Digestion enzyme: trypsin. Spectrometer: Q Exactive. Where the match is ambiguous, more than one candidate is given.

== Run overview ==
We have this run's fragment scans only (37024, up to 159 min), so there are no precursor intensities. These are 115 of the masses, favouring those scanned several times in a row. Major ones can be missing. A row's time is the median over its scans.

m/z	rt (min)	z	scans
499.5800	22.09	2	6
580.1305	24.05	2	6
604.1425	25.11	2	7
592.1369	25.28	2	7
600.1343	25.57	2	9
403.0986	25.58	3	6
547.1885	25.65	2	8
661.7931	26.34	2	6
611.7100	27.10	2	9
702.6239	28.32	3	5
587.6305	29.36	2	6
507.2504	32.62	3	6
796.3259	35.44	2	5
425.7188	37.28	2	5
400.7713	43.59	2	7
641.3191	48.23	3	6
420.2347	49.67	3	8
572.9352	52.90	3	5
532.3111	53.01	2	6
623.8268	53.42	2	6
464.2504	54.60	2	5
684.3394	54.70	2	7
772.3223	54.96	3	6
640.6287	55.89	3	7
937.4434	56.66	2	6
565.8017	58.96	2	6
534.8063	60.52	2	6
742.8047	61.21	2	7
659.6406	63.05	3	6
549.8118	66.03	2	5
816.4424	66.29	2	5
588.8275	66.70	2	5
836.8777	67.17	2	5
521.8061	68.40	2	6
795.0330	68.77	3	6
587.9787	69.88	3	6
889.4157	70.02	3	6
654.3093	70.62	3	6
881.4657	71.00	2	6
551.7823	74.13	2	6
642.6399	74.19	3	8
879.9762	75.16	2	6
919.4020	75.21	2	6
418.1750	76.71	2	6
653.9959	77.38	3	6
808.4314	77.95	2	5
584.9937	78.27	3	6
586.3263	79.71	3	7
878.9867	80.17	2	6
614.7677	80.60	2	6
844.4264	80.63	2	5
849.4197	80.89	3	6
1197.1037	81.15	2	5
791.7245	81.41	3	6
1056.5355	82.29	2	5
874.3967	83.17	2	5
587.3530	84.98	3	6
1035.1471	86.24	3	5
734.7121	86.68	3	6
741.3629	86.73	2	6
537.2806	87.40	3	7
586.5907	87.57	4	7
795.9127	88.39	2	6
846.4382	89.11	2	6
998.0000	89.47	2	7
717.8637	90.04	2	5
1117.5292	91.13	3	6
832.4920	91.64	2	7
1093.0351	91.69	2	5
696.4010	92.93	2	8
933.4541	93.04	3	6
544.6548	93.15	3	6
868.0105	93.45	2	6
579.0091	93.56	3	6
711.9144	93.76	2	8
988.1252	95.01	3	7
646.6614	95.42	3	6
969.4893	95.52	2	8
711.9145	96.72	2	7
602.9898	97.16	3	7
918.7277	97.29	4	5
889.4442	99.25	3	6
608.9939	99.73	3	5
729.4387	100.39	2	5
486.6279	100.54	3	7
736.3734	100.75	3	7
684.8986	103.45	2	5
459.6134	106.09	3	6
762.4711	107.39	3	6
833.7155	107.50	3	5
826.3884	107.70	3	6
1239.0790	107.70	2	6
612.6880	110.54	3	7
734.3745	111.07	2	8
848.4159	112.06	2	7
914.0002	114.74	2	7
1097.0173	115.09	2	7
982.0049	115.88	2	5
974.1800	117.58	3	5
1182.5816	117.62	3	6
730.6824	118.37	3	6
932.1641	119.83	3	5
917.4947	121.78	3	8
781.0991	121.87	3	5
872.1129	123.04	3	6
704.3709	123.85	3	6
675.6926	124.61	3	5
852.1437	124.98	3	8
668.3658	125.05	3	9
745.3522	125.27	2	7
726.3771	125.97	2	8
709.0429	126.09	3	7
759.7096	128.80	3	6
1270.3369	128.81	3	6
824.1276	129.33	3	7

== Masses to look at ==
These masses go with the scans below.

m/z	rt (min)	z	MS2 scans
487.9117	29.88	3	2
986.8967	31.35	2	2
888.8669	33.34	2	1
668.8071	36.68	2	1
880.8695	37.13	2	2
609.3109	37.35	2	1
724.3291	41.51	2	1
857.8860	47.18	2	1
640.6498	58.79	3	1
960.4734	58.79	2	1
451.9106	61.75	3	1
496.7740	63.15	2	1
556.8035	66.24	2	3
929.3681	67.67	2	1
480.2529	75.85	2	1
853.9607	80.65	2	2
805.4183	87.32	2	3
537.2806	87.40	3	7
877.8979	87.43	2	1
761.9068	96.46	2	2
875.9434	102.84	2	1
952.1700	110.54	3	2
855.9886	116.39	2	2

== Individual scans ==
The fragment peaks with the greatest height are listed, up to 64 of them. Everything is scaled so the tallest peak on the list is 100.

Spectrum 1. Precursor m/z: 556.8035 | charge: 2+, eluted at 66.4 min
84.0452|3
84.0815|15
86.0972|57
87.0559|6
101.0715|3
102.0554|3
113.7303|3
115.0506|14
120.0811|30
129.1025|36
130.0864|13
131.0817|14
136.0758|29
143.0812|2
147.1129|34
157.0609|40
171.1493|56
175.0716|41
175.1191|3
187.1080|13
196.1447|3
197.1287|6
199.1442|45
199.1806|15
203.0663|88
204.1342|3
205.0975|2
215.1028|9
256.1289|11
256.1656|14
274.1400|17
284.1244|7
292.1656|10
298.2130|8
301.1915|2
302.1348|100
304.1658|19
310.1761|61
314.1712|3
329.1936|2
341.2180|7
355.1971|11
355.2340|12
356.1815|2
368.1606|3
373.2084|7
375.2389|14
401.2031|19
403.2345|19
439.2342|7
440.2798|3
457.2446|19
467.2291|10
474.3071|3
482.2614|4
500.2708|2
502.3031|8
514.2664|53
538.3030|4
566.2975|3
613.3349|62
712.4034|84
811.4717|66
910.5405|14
Rank 1: SDVVVVGFYK
ID confidence: very high, 99%
Explained peaks: 84.0815 (immonium K-NH3), 120.0811 (immonium F), 129.1025 (y1-H2O), 130.0864 (y1-NH3), 136.0758 (immonium Y), 147.1129 (y1), 171.1493 (int. VV-CO), 175.0716 (a2), 187.1080 (int. DV-CO), 199.1442 (int. VV), 203.0663 (b2), 205.0975 (int. GF), 215.1028 (int. DV), 256.1656 (int. VVG), 274.1400 (a3), 284.1244 (b3-H2O), 292.1656 (y2-H2O), 298.2130 (int. VVV), 302.1348 (b3), 304.1658 (int. VGF), 310.1761 (y2), 314.1712 (int. DVV), 355.2340 (int. VVVG), 368.1606 (int. GFY), 373.2084 (a4), 401.2031 (b4), 403.2345 (int. VVGF), 439.2342 (y3-H2O), 457.2446 (y3), 467.2291 (int. VGFY), 482.2614 (b5-H2O), 500.2708 (b5), 514.2664 (y4), 613.3349 (y5), 712.4034 (y6), 811.4717 (y7), 910.5405 (y8)

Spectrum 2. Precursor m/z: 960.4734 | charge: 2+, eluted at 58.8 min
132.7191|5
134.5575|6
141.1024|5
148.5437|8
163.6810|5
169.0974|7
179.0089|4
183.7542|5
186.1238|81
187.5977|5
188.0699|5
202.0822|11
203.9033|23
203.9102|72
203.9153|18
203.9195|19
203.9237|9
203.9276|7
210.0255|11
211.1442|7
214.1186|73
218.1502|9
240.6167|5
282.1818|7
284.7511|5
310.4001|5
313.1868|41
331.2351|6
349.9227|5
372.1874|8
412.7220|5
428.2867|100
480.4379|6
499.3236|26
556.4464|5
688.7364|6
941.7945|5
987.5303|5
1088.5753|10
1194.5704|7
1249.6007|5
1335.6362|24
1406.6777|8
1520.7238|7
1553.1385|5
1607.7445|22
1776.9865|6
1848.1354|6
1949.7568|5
Rank 1: NVVSNASC(cam)TTNC(cam)LAPLAK
ID confidence: very high, 99%
Explained peaks: 141.1024 (int. AP-CO), 169.0974 (int. AP), 186.1238 (a2), 202.0822 (int. SN), 211.1442 (int. PL), 214.1186 (b2), 218.1502 (y2), 282.1818 (int. LAP), 313.1868 (b3), 331.2351 (y3), 372.1874 (int. VSNA), 428.2867 (y4), 499.3236 (y5), 987.5303 (y9), 1088.5753 (y10), 1335.6362 (y12), 1406.6777 (y13), 1520.7238 (y14), 1607.7445 (y15)

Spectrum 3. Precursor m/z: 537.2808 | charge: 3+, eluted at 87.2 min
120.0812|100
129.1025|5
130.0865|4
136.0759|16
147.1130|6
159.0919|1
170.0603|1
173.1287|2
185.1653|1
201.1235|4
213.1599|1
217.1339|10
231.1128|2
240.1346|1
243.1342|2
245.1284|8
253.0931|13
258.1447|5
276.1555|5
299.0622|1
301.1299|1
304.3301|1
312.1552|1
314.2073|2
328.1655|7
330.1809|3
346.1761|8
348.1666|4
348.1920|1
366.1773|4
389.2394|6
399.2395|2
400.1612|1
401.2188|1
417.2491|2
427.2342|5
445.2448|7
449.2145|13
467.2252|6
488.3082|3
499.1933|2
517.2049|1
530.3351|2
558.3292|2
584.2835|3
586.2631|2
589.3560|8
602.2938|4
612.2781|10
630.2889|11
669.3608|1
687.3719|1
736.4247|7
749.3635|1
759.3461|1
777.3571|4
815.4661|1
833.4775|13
Rank 1: HDLTYFPFTVIEK
ID confidence: very high, 99%
Explained peaks: 120.0812 (immonium F), 129.1025 (y1-H2O), 130.0865 (y1-NH3), 136.0759 (immonium Y), 147.1130 (y1), 173.1287 (int. TV-CO), 185.1653 (int. VI-CO), 201.1235 (int. TV), 213.1599 (int. VI), 217.1339 (int. FP-CO), 243.1342 (int. IE), 245.1284 (int. FP), 253.0931 (b2), 258.1447 (y2-H2O), 276.1555 (y2), 314.2073 (int. TVI), 328.1655 (int. PFT-H2O), 330.1809 (int. FTV-H2O), 346.1761 (int. PFT), 348.1666 (b3-H2O), 348.1920 (int. FTV), 366.1773 (b3), 389.2394 (y3), 445.2448 (int. PFTV), 449.2145 (b4-H2O), 467.2252 (b4), 488.3082 (y4), 558.3292 (int. PFTVI), 589.3560 (y5), 602.2938 (b10-H2O++), 612.2781 (b5-H2O), 630.2889 (b5), 687.3719 (int. PFTVIE), 736.4247 (y6), 749.3635 (a6), 759.3461 (b6-H2O), 777.3571 (b6), 815.4661 (y7-H2O), 833.4775 (y7)

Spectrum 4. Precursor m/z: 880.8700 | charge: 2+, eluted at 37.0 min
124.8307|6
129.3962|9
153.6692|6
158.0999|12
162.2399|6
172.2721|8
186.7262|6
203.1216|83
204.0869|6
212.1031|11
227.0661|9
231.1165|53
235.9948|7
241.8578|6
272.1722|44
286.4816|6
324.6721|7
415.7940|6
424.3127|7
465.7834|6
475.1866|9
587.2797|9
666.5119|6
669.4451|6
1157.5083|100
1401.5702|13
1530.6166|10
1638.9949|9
Rank 1: MVEDEPNTEEEGEPR
ID confidence: high, 90%
Explained peaks: 203.1216 (a2), 212.1031 (int. PN), 231.1165 (b2), 272.1722 (y2), 475.1866 (b4), 587.2797 (y5), 1157.5083 (y10), 1401.5702 (y12), 1530.6166 (y13)

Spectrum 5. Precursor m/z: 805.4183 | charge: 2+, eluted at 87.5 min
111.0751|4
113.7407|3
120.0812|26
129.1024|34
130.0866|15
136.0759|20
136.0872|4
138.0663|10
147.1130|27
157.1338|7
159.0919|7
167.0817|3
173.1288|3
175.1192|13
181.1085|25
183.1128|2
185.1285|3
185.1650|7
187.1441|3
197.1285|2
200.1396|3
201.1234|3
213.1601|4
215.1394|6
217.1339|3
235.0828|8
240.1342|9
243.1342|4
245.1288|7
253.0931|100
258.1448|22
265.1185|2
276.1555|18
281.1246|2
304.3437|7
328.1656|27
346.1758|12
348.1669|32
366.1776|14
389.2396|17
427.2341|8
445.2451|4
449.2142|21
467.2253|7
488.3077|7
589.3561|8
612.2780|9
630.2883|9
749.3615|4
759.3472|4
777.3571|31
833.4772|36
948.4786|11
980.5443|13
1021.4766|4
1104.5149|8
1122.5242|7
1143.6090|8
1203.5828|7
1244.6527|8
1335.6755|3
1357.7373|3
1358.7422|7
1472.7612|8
The same neutral mass as scan 3, in a different charge state and at about the same time. Recurring here: that scan's b5, b6, y1, y2, y3, y4, y5 and y7.
Rank 1: HDLTYFPFTVIEK
ID confidence: very high, 99%
Explained peaks: 120.0812 (immonium F), 129.1024 (y1-H2O), 130.0866 (y1-NH3), 136.0759 (immonium Y), 147.1130 (y1), 173.1288 (int. TV-CO), 183.1128 (int. TV-H2O), 185.1650 (int. VI-CO), 187.1441 (int. LT-CO), 197.1285 (int. LT-H2O), 201.1234 (int. TV), 213.1601 (int. VI), 215.1394 (int. LT), 217.1339 (int. FP-CO), 235.0828 (b2-H2O), 243.1342 (int. IE), 245.1288 (int. FP), 253.0931 (b2), 258.1448 (y2-H2O), 265.1185 (int. TY), 276.1555 (y2), 328.1656 (int. PFT-H2O), 346.1758 (int. PFT), 348.1669 (b3-H2O), 366.1776 (b3), 389.2396 (y3), 445.2451 (int. PFTV), 449.2142 (b4-H2O), 467.2253 (b4), 488.3077 (y4), 589.3561 (y5), 612.2780 (b5-H2O), 630.2883 (b5), 749.3615 (a6), 759.3472 (b6-H2O), 777.3571 (b6), 833.4772 (y7), 980.5443 (y8), 1021.4766 (b8), 1104.5149 (b9-H2O), 1122.5242 (b9), 1143.6090 (y9), 1203.5828 (b10-H2O), 1244.6527 (y10), 1357.7373 (y11), 1472.7612 (y12)

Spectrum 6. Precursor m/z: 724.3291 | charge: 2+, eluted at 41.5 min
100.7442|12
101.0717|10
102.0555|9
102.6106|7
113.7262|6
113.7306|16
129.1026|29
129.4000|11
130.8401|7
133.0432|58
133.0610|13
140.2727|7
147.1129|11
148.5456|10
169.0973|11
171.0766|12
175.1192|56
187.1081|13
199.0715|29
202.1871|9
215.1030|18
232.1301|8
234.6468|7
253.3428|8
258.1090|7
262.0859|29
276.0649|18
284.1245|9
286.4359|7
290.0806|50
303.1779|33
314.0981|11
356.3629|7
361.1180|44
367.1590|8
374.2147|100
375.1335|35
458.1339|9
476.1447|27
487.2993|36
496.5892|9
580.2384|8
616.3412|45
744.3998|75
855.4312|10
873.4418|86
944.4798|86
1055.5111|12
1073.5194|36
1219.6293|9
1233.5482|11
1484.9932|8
Rank 1: VDC(cam)EAEQEIAQR
ID confidence: very high, 99%
Explained peaks: 101.0717 (immonium Q), 102.0555 (immonium E), 133.0432 (immonium C(cam)), 175.1192 (y1), 187.1081 (a2), 215.1030 (b2), 258.1090 (int. EQ), 262.0859 (int. C(cam)E-CO), 276.0649 (int. DC(cam)), 290.0806 (int. C(cam)E), 303.1779 (y2), 361.1180 (int. C(cam)EA), 374.2147 (y3), 375.1335 (b3), 476.1447 (int. DC(cam)EA), 487.2993 (y4), 616.3412 (y5), 744.3998 (y6), 855.4312 (y7-H2O), 873.4418 (y7), 944.4798 (y8), 1055.5111 (y9-H2O), 1073.5194 (y9), 1233.5482 (y10)

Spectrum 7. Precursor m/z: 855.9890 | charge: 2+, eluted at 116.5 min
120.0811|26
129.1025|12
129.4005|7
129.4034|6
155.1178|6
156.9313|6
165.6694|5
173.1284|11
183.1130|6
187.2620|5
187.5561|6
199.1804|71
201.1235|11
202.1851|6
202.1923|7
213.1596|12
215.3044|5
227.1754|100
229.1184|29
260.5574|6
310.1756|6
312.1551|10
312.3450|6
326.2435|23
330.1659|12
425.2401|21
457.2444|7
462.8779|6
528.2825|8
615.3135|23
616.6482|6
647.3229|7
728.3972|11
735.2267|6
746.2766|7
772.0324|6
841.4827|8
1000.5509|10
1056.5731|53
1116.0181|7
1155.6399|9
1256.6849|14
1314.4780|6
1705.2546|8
Rank 1: LLVETVGSALISAFYK
ID confidence: moderate, 75%
Explained peaks: 120.0811 (immonium F), 129.1025 (y1-H2O), 173.1284 (int. TV-CO), 183.1130 (int. TV-H2O), 199.1804 (a2), 201.1235 (int. TV), 213.1596 (int. LV), 227.1754 (b2), 229.1184 (int. VE), 310.1756 (y2), 312.1551 (int. VET-H2O), 326.2435 (b3), 330.1659 (int. VET), 457.2444 (y3), 528.2825 (y4), 615.3135 (y5), 728.3972 (y6), 841.4827 (y7), 1056.5731 (y10), 1155.6399 (y11), 1256.6849 (y12)

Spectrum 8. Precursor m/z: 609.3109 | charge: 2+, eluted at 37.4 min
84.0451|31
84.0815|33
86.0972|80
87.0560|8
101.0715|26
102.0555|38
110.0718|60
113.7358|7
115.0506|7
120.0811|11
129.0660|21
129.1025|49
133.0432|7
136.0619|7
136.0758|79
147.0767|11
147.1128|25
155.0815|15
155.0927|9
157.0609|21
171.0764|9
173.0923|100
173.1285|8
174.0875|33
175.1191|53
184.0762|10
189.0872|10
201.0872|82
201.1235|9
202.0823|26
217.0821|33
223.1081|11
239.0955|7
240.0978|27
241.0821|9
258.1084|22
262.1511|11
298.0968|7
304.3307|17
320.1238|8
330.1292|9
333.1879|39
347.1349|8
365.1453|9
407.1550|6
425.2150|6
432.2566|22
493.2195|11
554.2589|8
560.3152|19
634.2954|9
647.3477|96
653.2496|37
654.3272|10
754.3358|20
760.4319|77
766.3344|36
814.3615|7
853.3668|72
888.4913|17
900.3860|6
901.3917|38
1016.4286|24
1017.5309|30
Rank 1: AEEQLSQVASR
ID confidence: very high, 99%
Explained peaks: 84.0451 (immonium E-H2O), 86.0972 (immonium L/I), 101.0715 (immonium Q), 102.0555 (immonium E), 173.0923 (a2), 175.1191 (y1), 201.0872 (b2), 262.1511 (y2), 330.1292 (b3), 333.1879 (y3), 432.2566 (y4), 560.3152 (y5), 647.3477 (y6), 760.4319 (y7), 888.4913 (y8), 1017.5309 (y9)

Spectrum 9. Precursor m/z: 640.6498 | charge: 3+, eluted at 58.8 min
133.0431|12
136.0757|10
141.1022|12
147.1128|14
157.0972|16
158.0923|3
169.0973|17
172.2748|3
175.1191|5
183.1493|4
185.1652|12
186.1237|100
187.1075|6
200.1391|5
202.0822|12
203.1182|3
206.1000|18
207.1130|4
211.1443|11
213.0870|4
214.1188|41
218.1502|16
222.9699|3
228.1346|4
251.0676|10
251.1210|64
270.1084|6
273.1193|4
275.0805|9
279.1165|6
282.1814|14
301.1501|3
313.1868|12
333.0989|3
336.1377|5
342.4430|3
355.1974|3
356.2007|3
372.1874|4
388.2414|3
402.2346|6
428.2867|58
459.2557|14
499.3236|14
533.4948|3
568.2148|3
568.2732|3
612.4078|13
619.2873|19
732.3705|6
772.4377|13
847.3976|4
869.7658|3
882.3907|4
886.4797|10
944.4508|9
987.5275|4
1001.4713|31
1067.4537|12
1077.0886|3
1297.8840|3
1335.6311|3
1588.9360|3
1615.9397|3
Same neutral mass as scan 2, at another charge and at about the same time. The peaks in common include that scan's b2, b3, y2, y4, y5, y9 and y12.
Rank 1: NVVSNASC(cam)TTNC(cam)LAPLAK
ID confidence: very high, 99%
Explained peaks: 133.0431 (immonium C(cam)), 141.1022 (int. AP-CO), 147.1128 (y1), 169.0973 (int. AP), 183.1493 (int. PL-CO), 186.1237 (a2), 187.1075 (int. VS), 200.1391 (y2-H2O), 202.0822 (int. SN), 211.1443 (int. PL), 214.1188 (b2), 218.1502 (y2), 273.1193 (int. SNA), 275.0805 (int. NC(cam)), 282.1814 (int. LAP), 301.1501 (int. VSN), 313.1868 (b3), 372.1874 (int. VSNA), 428.2867 (y4), 499.3236 (y5), 568.2732 (b6-NH3), 612.4078 (y6), 772.4377 (y7), 886.4797 (y8), 987.5275 (y9), 1335.6311 (y12)

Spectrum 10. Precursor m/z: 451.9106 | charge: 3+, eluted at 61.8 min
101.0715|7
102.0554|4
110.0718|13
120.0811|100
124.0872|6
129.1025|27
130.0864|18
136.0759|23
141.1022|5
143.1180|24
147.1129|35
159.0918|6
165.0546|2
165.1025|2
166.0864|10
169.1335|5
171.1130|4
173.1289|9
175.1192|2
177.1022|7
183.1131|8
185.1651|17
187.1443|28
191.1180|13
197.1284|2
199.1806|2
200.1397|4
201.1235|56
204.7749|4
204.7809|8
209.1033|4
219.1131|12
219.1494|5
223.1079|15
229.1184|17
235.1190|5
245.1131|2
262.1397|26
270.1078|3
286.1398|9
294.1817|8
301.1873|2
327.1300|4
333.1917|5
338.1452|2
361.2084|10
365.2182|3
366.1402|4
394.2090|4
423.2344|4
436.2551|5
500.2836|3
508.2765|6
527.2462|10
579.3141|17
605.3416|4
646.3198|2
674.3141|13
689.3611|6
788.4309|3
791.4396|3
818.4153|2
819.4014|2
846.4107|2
Rank 1: TIDREGFVAAFK
ID confidence: moderate, 80%
Explained peaks: 102.0554 (immonium E), 120.0811 (immonium F), 129.1025 (y1-H2O), 130.0864 (y1-NH3), 147.1129 (y1), 183.1131 (y3++), 187.1443 (a2), 197.1284 (b2-H2O), 294.1817 (y2), 365.2182 (y3), 436.2551 (y4), 819.4014 (b7)

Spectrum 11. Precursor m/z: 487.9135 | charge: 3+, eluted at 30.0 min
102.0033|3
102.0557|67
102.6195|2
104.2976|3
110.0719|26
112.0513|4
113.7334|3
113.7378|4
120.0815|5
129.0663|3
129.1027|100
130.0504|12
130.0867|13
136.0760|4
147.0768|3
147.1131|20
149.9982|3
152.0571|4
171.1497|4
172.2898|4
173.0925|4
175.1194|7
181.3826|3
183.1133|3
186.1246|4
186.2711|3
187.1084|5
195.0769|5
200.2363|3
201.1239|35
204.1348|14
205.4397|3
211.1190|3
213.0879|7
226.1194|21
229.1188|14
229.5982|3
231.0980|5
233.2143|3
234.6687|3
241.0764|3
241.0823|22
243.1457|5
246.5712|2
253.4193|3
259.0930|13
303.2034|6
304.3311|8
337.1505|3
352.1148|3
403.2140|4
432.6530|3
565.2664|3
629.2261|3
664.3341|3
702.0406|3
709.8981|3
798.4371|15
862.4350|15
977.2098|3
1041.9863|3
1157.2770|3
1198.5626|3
Rank 1: VEENKPTVM(ox)DVGK
ID confidence: high, 95%
Explained peaks: 102.0557 (immonium E), 129.1027 (y1-H2O), 130.0867 (y1-NH3), 147.1131 (y1), 186.1246 (y2-H2O), 187.1084 (y2-NH3), 201.1239 (a2), 204.1348 (y2), 229.1188 (b2), 303.2034 (y3), 565.2664 (y5), 664.3341 (y6), 798.4371 (y8-CH4SO), 862.4350 (y8)

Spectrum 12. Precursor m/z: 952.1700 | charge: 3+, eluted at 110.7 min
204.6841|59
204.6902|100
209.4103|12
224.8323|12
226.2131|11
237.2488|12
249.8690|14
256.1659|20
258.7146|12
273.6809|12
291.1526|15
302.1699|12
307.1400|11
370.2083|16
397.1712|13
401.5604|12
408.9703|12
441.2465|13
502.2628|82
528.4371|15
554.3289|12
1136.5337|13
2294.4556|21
Rank 1: none found

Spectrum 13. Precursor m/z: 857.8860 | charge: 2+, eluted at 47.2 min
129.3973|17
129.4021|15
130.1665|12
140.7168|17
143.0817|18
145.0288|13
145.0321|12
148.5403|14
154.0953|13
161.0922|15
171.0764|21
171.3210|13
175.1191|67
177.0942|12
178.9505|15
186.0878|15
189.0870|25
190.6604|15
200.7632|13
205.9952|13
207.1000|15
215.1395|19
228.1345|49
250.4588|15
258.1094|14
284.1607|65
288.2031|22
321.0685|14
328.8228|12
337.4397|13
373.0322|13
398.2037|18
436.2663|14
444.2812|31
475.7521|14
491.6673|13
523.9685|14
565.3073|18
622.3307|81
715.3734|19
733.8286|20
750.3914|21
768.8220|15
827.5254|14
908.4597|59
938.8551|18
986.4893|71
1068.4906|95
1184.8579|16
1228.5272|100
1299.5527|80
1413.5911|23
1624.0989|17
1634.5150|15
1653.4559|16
Rank 1: STINAC(cam)C(cam)GTQGYNIR
ID confidence: very high, 99%
Explained peaks: 161.0922 (a2), 171.0764 (b2-H2O), 175.1191 (y1), 186.0878 (int. NA), 189.0870 (b2), 215.1395 (int. TI), 228.1345 (int. IN), 284.1607 (b3-H2O), 288.2031 (y2), 321.0685 (int. C(cam)C(cam)), 398.2037 (b4-H2O), 565.3073 (y4), 622.3307 (y5), 750.3914 (y6), 908.4597 (y8), 1068.4906 (y9), 1228.5272 (y10), 1299.5527 (y11), 1413.5911 (y12)

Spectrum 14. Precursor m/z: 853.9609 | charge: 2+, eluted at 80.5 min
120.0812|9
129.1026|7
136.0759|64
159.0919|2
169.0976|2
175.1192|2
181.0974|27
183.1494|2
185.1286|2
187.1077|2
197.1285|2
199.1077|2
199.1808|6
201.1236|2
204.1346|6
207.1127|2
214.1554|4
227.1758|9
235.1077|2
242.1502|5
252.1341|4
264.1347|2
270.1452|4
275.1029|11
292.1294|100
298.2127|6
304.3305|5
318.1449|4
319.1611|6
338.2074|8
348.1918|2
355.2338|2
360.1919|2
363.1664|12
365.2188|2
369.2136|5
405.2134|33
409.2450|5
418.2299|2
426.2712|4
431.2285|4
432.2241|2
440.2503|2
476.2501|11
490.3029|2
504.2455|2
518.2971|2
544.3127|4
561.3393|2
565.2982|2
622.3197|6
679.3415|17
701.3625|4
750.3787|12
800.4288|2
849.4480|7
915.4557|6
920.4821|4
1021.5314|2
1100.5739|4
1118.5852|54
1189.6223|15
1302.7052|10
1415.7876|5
Rank 1: YQILAPTAVAGGFVDGK
ID confidence: very high, 99%
Explained peaks: 120.0812 (immonium F), 129.1026 (y1-H2O), 136.0759 (immonium Y), 169.0976 (int. AP), 181.0974 (int. PT-H2O), 185.1286 (int. LA), 187.1077 (y2-NH3), 199.1077 (int. PT), 199.1808 (int. IL-CO), 204.1346 (y2), 214.1554 (int. QI-CO), 227.1758 (int. IL), 242.1502 (int. QI), 252.1341 (int. APT-H2O), 264.1347 (a2), 270.1452 (int. APT), 275.1029 (b2-NH3), 292.1294 (b2), 298.2127 (int. ILA), 319.1611 (y3), 355.2338 (int. QIL), 369.2136 (int. PTAV), 405.2134 (b3), 418.2299 (y4), 426.2712 (int. QILA), 440.2503 (int. PTAVA), 490.3029 (a4), 518.2971 (b4), 565.2982 (y5), 622.3197 (y6), 679.3415 (y7), 750.3787 (y8), 849.4480 (y9), 920.4821 (y10), 1021.5314 (y11), 1100.5739 (y12-H2O), 1118.5852 (y12), 1189.6223 (y13), 1302.7052 (y14), 1415.7876 (y15)

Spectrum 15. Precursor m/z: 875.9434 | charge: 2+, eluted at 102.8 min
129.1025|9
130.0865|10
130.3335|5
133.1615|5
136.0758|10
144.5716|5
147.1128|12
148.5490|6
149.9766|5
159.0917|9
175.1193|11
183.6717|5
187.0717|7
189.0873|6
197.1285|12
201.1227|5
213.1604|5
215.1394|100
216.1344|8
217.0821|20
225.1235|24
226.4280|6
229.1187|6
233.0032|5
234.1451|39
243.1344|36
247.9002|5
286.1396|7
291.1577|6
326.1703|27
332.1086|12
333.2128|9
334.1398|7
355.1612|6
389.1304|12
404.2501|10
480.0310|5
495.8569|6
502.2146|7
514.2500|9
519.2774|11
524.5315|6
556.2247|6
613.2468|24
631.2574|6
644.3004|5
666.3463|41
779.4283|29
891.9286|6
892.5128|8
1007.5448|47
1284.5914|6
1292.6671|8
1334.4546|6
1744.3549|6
Rank 1: ELTDDGIDIIFDAVSK
ID confidence: very high, 99%
Explained peaks: 129.1025 (y1-H2O), 130.0865 (y1-NH3), 147.1128 (y1), 187.0717 (int. DA), 189.0873 (int. TD-CO), 201.1227 (int. ID-CO), 215.1394 (a2), 216.1344 (y2-H2O), 217.0821 (int. TD), 225.1235 (b2-H2O), 229.1187 (int. ID), 234.1451 (y2), 243.1344 (b2), 286.1396 (int. DGI), 326.1703 (b3-H2O), 332.1086 (int. TDD), 333.2128 (y3), 334.1398 (int. FDA), 389.1304 (int. TDDG), 404.2501 (y4), 519.2774 (y5), 556.2247 (b5-H2O), 613.2468 (b6-H2O), 631.2574 (b6), 666.3463 (y6), 779.4283 (y7), 892.5128 (y8), 1007.5448 (y9), 1292.6671 (y12)

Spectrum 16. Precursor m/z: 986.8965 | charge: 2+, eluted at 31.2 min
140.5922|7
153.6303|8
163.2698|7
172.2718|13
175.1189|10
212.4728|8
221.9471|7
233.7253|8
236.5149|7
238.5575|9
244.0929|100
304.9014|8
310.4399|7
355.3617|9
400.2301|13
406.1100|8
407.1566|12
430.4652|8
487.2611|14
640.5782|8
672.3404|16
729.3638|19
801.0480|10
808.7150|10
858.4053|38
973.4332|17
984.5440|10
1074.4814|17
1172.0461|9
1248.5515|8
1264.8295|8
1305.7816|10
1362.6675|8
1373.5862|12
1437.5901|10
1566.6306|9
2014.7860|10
Rank 1: DQYESM(ox)ETDEGGQSGPAR
ID confidence: very high, 99%
Explained peaks: 175.1189 (y1), 244.0929 (b2), 400.2301 (y4), 407.1566 (b3), 487.2611 (y5), 672.3404 (y7), 729.3638 (y8), 858.4053 (y9), 973.4332 (y10), 1074.4814 (y11), 1373.5862 (y14-CH4SO), 1437.5901 (y14), 1566.6306 (y15)

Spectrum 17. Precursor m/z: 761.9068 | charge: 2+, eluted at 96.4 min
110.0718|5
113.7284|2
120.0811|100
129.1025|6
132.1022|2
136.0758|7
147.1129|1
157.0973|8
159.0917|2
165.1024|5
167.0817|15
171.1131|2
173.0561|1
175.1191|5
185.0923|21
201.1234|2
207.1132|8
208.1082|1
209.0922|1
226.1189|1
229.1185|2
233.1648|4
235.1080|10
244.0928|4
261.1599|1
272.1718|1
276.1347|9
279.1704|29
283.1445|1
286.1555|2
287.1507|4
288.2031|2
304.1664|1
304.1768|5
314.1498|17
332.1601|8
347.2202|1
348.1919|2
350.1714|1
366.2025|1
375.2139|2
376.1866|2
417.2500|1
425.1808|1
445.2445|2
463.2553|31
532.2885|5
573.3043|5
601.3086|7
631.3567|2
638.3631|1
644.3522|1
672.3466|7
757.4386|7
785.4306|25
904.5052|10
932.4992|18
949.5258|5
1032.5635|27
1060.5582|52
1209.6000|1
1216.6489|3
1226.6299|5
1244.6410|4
Rank 1: FRAPEALFQPSFL
ID confidence: very high, 99%
Explained peaks: 120.0811 (immonium F), 132.1022 (y1), 157.0973 (int. PS-CO), 167.0817 (int. PS-H2O), 185.0923 (int. PS), 207.1132 (int. SF-CO), 226.1189 (int. QP), 235.1080 (int. SF), 261.1599 (y2-H2O), 276.1347 (int. FQ), 279.1704 (y2), 287.1507 (b2-NH3), 304.1768 (b2), 314.1498 (int. PSF-H2O), 332.1601 (int. PSF), 347.2202 (a3), 348.1919 (y3-H2O), 366.2025 (y3), 375.2139 (b3), 445.2445 (y4-H2O), 463.2553 (y4), 573.3043 (y5-H2O), 601.3086 (b5), 644.3522 (a6), 672.3466 (b6), 757.4386 (a7), 785.4306 (b7), 904.5052 (a8), 932.4992 (b8), 1032.5635 (a9), 1060.5582 (b9), 1216.6489 (a11), 1226.6299 (b11-H2O), 1244.6410 (b11)

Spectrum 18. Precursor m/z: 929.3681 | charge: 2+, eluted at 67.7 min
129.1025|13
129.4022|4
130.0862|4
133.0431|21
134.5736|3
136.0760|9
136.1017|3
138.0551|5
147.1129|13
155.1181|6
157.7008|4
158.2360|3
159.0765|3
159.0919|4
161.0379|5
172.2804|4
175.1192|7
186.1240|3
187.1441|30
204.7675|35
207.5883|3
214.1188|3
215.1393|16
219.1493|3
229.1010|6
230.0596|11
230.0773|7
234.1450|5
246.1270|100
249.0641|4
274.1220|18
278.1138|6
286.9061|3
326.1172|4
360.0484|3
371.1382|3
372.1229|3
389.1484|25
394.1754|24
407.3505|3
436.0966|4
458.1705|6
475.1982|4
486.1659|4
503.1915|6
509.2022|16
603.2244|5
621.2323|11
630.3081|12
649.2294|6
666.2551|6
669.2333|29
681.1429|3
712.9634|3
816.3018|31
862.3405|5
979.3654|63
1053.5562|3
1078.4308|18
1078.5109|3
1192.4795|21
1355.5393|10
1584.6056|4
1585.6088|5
Rank 1: C(cam)LDNYNVYFC(cam)DC(cam)SK
ID confidence: very high, 99%
Explained peaks: 129.1025 (y1-H2O), 130.0862 (y1-NH3), 133.0431 (a1), 136.0760 (immonium Y), 147.1129 (y1), 186.1240 (int. NV-CO), 214.1188 (int. NV), 230.0773 (int. DN), 234.1450 (y2), 246.1270 (a2), 274.1220 (b2), 278.1138 (int. NY), 371.1382 (b3-H2O), 389.1484 (b3), 394.1754 (y3), 436.0966 (int. C(cam)DC(cam)), 475.1982 (a4), 486.1659 (b4-NH3), 503.1915 (b4), 509.2022 (y4), 649.2294 (b5-NH3), 666.2551 (b5), 669.2333 (y5), 816.3018 (y6), 862.3405 (b7-NH3), 979.3654 (y7), 1078.4308 (y8), 1192.4795 (y9), 1355.5393 (y10), 1584.6056 (y12), 1585.6088 (y12 isotope)

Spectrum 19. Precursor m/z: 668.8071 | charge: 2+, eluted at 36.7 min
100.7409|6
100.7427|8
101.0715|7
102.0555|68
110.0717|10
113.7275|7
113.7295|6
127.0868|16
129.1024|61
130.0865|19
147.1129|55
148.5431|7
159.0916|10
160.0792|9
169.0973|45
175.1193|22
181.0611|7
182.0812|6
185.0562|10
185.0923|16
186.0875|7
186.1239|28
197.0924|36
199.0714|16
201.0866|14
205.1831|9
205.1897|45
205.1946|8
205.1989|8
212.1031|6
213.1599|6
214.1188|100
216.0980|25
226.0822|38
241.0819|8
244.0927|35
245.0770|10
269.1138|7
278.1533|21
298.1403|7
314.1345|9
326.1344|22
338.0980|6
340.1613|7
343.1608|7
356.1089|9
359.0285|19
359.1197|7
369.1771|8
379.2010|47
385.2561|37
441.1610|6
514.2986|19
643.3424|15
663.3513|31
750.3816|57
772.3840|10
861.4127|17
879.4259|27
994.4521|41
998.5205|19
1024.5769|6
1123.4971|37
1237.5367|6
Rank 1: VNEDESGNITMK
ID confidence: very high, 99%
Explained peaks: 102.0555 (immonium E), 129.1024 (y1-H2O), 130.0865 (y1-NH3), 147.1129 (y1), 186.1239 (a2), 197.0924 (b2-NH3), 214.1188 (b2), 216.0980 (int. NE-CO), 226.0822 (int. NE-H2O), 244.0927 (int. NE), 245.0770 (int. ED), 278.1533 (y2), 326.1344 (b3-NH3), 343.1608 (b3), 359.1197 (int. NED), 379.2010 (y3), 441.1610 (b4-NH3), 663.3513 (y6), 750.3816 (y7), 861.4127 (y8-H2O), 879.4259 (y8), 994.4521 (y9), 1123.4971 (y10), 1237.5367 (y11)

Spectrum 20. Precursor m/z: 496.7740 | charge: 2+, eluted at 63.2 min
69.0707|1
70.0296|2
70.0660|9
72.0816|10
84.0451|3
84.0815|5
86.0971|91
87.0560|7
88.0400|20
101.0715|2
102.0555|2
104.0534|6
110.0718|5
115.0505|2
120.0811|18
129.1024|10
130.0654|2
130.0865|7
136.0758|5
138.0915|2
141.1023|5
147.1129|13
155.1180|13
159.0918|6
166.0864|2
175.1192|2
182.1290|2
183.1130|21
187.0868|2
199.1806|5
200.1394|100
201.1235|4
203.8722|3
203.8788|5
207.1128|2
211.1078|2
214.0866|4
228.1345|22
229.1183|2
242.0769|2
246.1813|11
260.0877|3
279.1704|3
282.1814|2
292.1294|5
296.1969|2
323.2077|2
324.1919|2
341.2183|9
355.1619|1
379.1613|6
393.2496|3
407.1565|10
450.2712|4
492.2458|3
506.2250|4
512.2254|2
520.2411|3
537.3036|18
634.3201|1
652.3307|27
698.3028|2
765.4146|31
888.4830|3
Rank 1: NLIDSGFVK
ID confidence: very high, 99%
Explained peaks: 72.0816 (immonium V), 84.0815 (immonium K-NH3), 86.0971 (immonium L/I), 87.0560 (a1), 88.0400 (immonium D), 120.0811 (immonium F), 129.1024 (y1-H2O), 130.0865 (y1-NH3), 147.1129 (y1), 200.1394 (a2), 201.1235 (int. ID-CO), 211.1078 (b2-NH3), 228.1345 (b2), 229.1183 (int. ID), 242.0769 (int. DSG-H2O), 246.1813 (y2), 260.0877 (int. DSG), 292.1294 (int. SGF), 323.2077 (b3-H2O), 324.1919 (b3-NH3), 341.2183 (b3), 393.2496 (y3), 407.1565 (int. DSGF), 450.2712 (y4), 537.3036 (y5), 634.3201 (y6-H2O), 652.3307 (y6), 765.4146 (y7)

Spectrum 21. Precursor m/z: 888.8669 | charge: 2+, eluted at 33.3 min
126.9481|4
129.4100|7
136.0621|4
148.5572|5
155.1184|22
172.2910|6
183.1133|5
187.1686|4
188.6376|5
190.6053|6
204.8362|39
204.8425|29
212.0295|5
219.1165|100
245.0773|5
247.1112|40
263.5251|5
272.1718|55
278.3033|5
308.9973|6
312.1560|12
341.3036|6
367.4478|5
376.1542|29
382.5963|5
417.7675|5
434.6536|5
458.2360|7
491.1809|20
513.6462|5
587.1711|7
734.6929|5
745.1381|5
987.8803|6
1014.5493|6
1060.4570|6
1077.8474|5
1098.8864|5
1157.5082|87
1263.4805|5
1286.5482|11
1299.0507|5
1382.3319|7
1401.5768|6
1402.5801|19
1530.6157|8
Against scan 4, the neutral mass is about 15.99 Da heavier. The peaks in common include scan 4's y2, y10, y12 and y13. Moved by the same mass: that scan's b2 to 247.1112, b4 to 491.1809.
Rank 1: M(ox)VEDEPNTEEEGEPR
ID confidence: very high, 99%
Explained peaks: 183.1133 (b2-CH4SO), 219.1165 (a2), 245.0773 (int. ED), 247.1112 (b2), 272.1718 (y2), 312.1560 (b3-CH4SO), 376.1542 (b3), 458.2360 (y4), 491.1809 (b4), 1060.4570 (y9), 1157.5082 (y10), 1286.5482 (y11), 1401.5768 (y12), 1530.6157 (y13)

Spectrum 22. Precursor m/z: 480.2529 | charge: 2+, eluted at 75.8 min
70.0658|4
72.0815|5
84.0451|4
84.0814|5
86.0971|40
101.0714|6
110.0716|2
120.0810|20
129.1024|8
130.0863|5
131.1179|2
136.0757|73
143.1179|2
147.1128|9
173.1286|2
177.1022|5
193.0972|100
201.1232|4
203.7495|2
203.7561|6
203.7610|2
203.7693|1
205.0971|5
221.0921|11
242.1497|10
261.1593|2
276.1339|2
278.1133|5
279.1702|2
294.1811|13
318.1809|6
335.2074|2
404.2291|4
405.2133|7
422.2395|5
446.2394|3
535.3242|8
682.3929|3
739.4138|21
Rank 1: GYGFLQFK
ID confidence: very high, 99%
Explained peaks: 84.0451 (immonium Q-NH3), 84.0814 (immonium K-NH3), 86.0971 (immonium L/I), 101.0714 (immonium Q), 120.0810 (immonium F), 129.1024 (y1-H2O), 130.0863 (y1-NH3), 136.0757 (immonium Y), 147.1128 (y1), 177.1022 (int. GF-CO), 193.0972 (a2), 205.0971 (int. GF), 221.0921 (b2), 242.1497 (int. LQ), 261.1593 (int. FL), 276.1339 (int. QF), 278.1133 (b3), 294.1811 (y2), 318.1809 (int. GFL), 404.2291 (y3-H2O), 405.2133 (y3-NH3), 422.2395 (y3), 446.2394 (int. GFLQ), 535.3242 (y4), 682.3929 (y5), 739.4138 (y6)

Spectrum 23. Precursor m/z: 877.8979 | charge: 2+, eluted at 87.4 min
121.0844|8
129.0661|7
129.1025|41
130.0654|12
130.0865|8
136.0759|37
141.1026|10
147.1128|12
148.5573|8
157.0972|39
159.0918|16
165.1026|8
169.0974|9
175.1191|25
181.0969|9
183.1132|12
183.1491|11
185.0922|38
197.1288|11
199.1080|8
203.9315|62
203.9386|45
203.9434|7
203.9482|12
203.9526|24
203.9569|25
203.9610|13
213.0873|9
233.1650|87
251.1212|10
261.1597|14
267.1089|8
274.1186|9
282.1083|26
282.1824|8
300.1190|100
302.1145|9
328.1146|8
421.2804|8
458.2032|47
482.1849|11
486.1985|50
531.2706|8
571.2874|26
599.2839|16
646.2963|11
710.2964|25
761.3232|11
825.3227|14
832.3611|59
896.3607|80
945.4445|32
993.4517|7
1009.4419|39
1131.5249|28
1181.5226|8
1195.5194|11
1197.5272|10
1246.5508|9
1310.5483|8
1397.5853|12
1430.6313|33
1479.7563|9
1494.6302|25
Rank 1: FIPSDWLADDIC(cam)M(ox)R
ID confidence: very high, 99%
Explained peaks: 159.0918 (immonium W), 175.1191 (y1), 233.1650 (a2), 261.1597 (b2), 282.1083 (int. PSD-H2O), 300.1190 (int. PSD), 482.1849 (y3), 486.1985 (int. PSDW), 531.2706 (y4-CH4SO), 599.2839 (int. PSDWL), 646.2963 (y5-CH4SO), 710.2964 (y5), 761.3232 (y6-CH4SO), 825.3227 (y6), 832.3611 (y7-CH4SO), 896.3607 (y7), 945.4445 (y8-CH4SO), 1009.4419 (y8), 1131.5249 (y9-CH4SO), 1195.5194 (y9), 1246.5508 (y10-CH4SO), 1310.5483 (y10), 1397.5853 (y11), 1430.6313 (y12-CH4SO), 1494.6302 (y12)

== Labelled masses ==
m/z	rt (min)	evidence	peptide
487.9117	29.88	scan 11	VEENKPTVM(ox)DVGK
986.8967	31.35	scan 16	DQYESM(ox)ETDEGGQSGPAR
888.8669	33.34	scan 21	M(ox)VEDEPNTEEEGEPR
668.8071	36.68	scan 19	VNEDESGNITMK
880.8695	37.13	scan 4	MVEDEPNTEEEGEPR
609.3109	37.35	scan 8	AEEQLSQVASR
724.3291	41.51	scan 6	VDC(cam)EAEQEIAQR
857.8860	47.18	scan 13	STINAC(cam)C(cam)GTQGYNIR
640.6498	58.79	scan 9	NVVSNASC(cam)TTNC(cam)LAPLAK
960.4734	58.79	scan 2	NVVSNASC(cam)TTNC(cam)LAPLAK
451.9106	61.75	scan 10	TIDREGFVAAFK (uncertain)
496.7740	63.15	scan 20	NLIDSGFVK
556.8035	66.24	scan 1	SDVVVVGFYK
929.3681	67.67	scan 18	C(cam)LDNYNVYFC(cam)DC(cam)SK
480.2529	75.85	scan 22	GYGFLQFK
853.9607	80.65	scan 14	YQILAPTAVAGGFVDGK
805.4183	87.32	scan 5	HDLTYFPFTVIEK
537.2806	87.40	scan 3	HDLTYFPFTVIEK
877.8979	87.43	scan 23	FIPSDWLADDIC(cam)M(ox)R
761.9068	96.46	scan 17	FRAPEALFQPSFL
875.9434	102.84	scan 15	ELTDDGIDIIFDAVSK
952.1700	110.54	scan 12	not assigned
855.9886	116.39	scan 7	LLVETVGSALISAFYK (uncertain)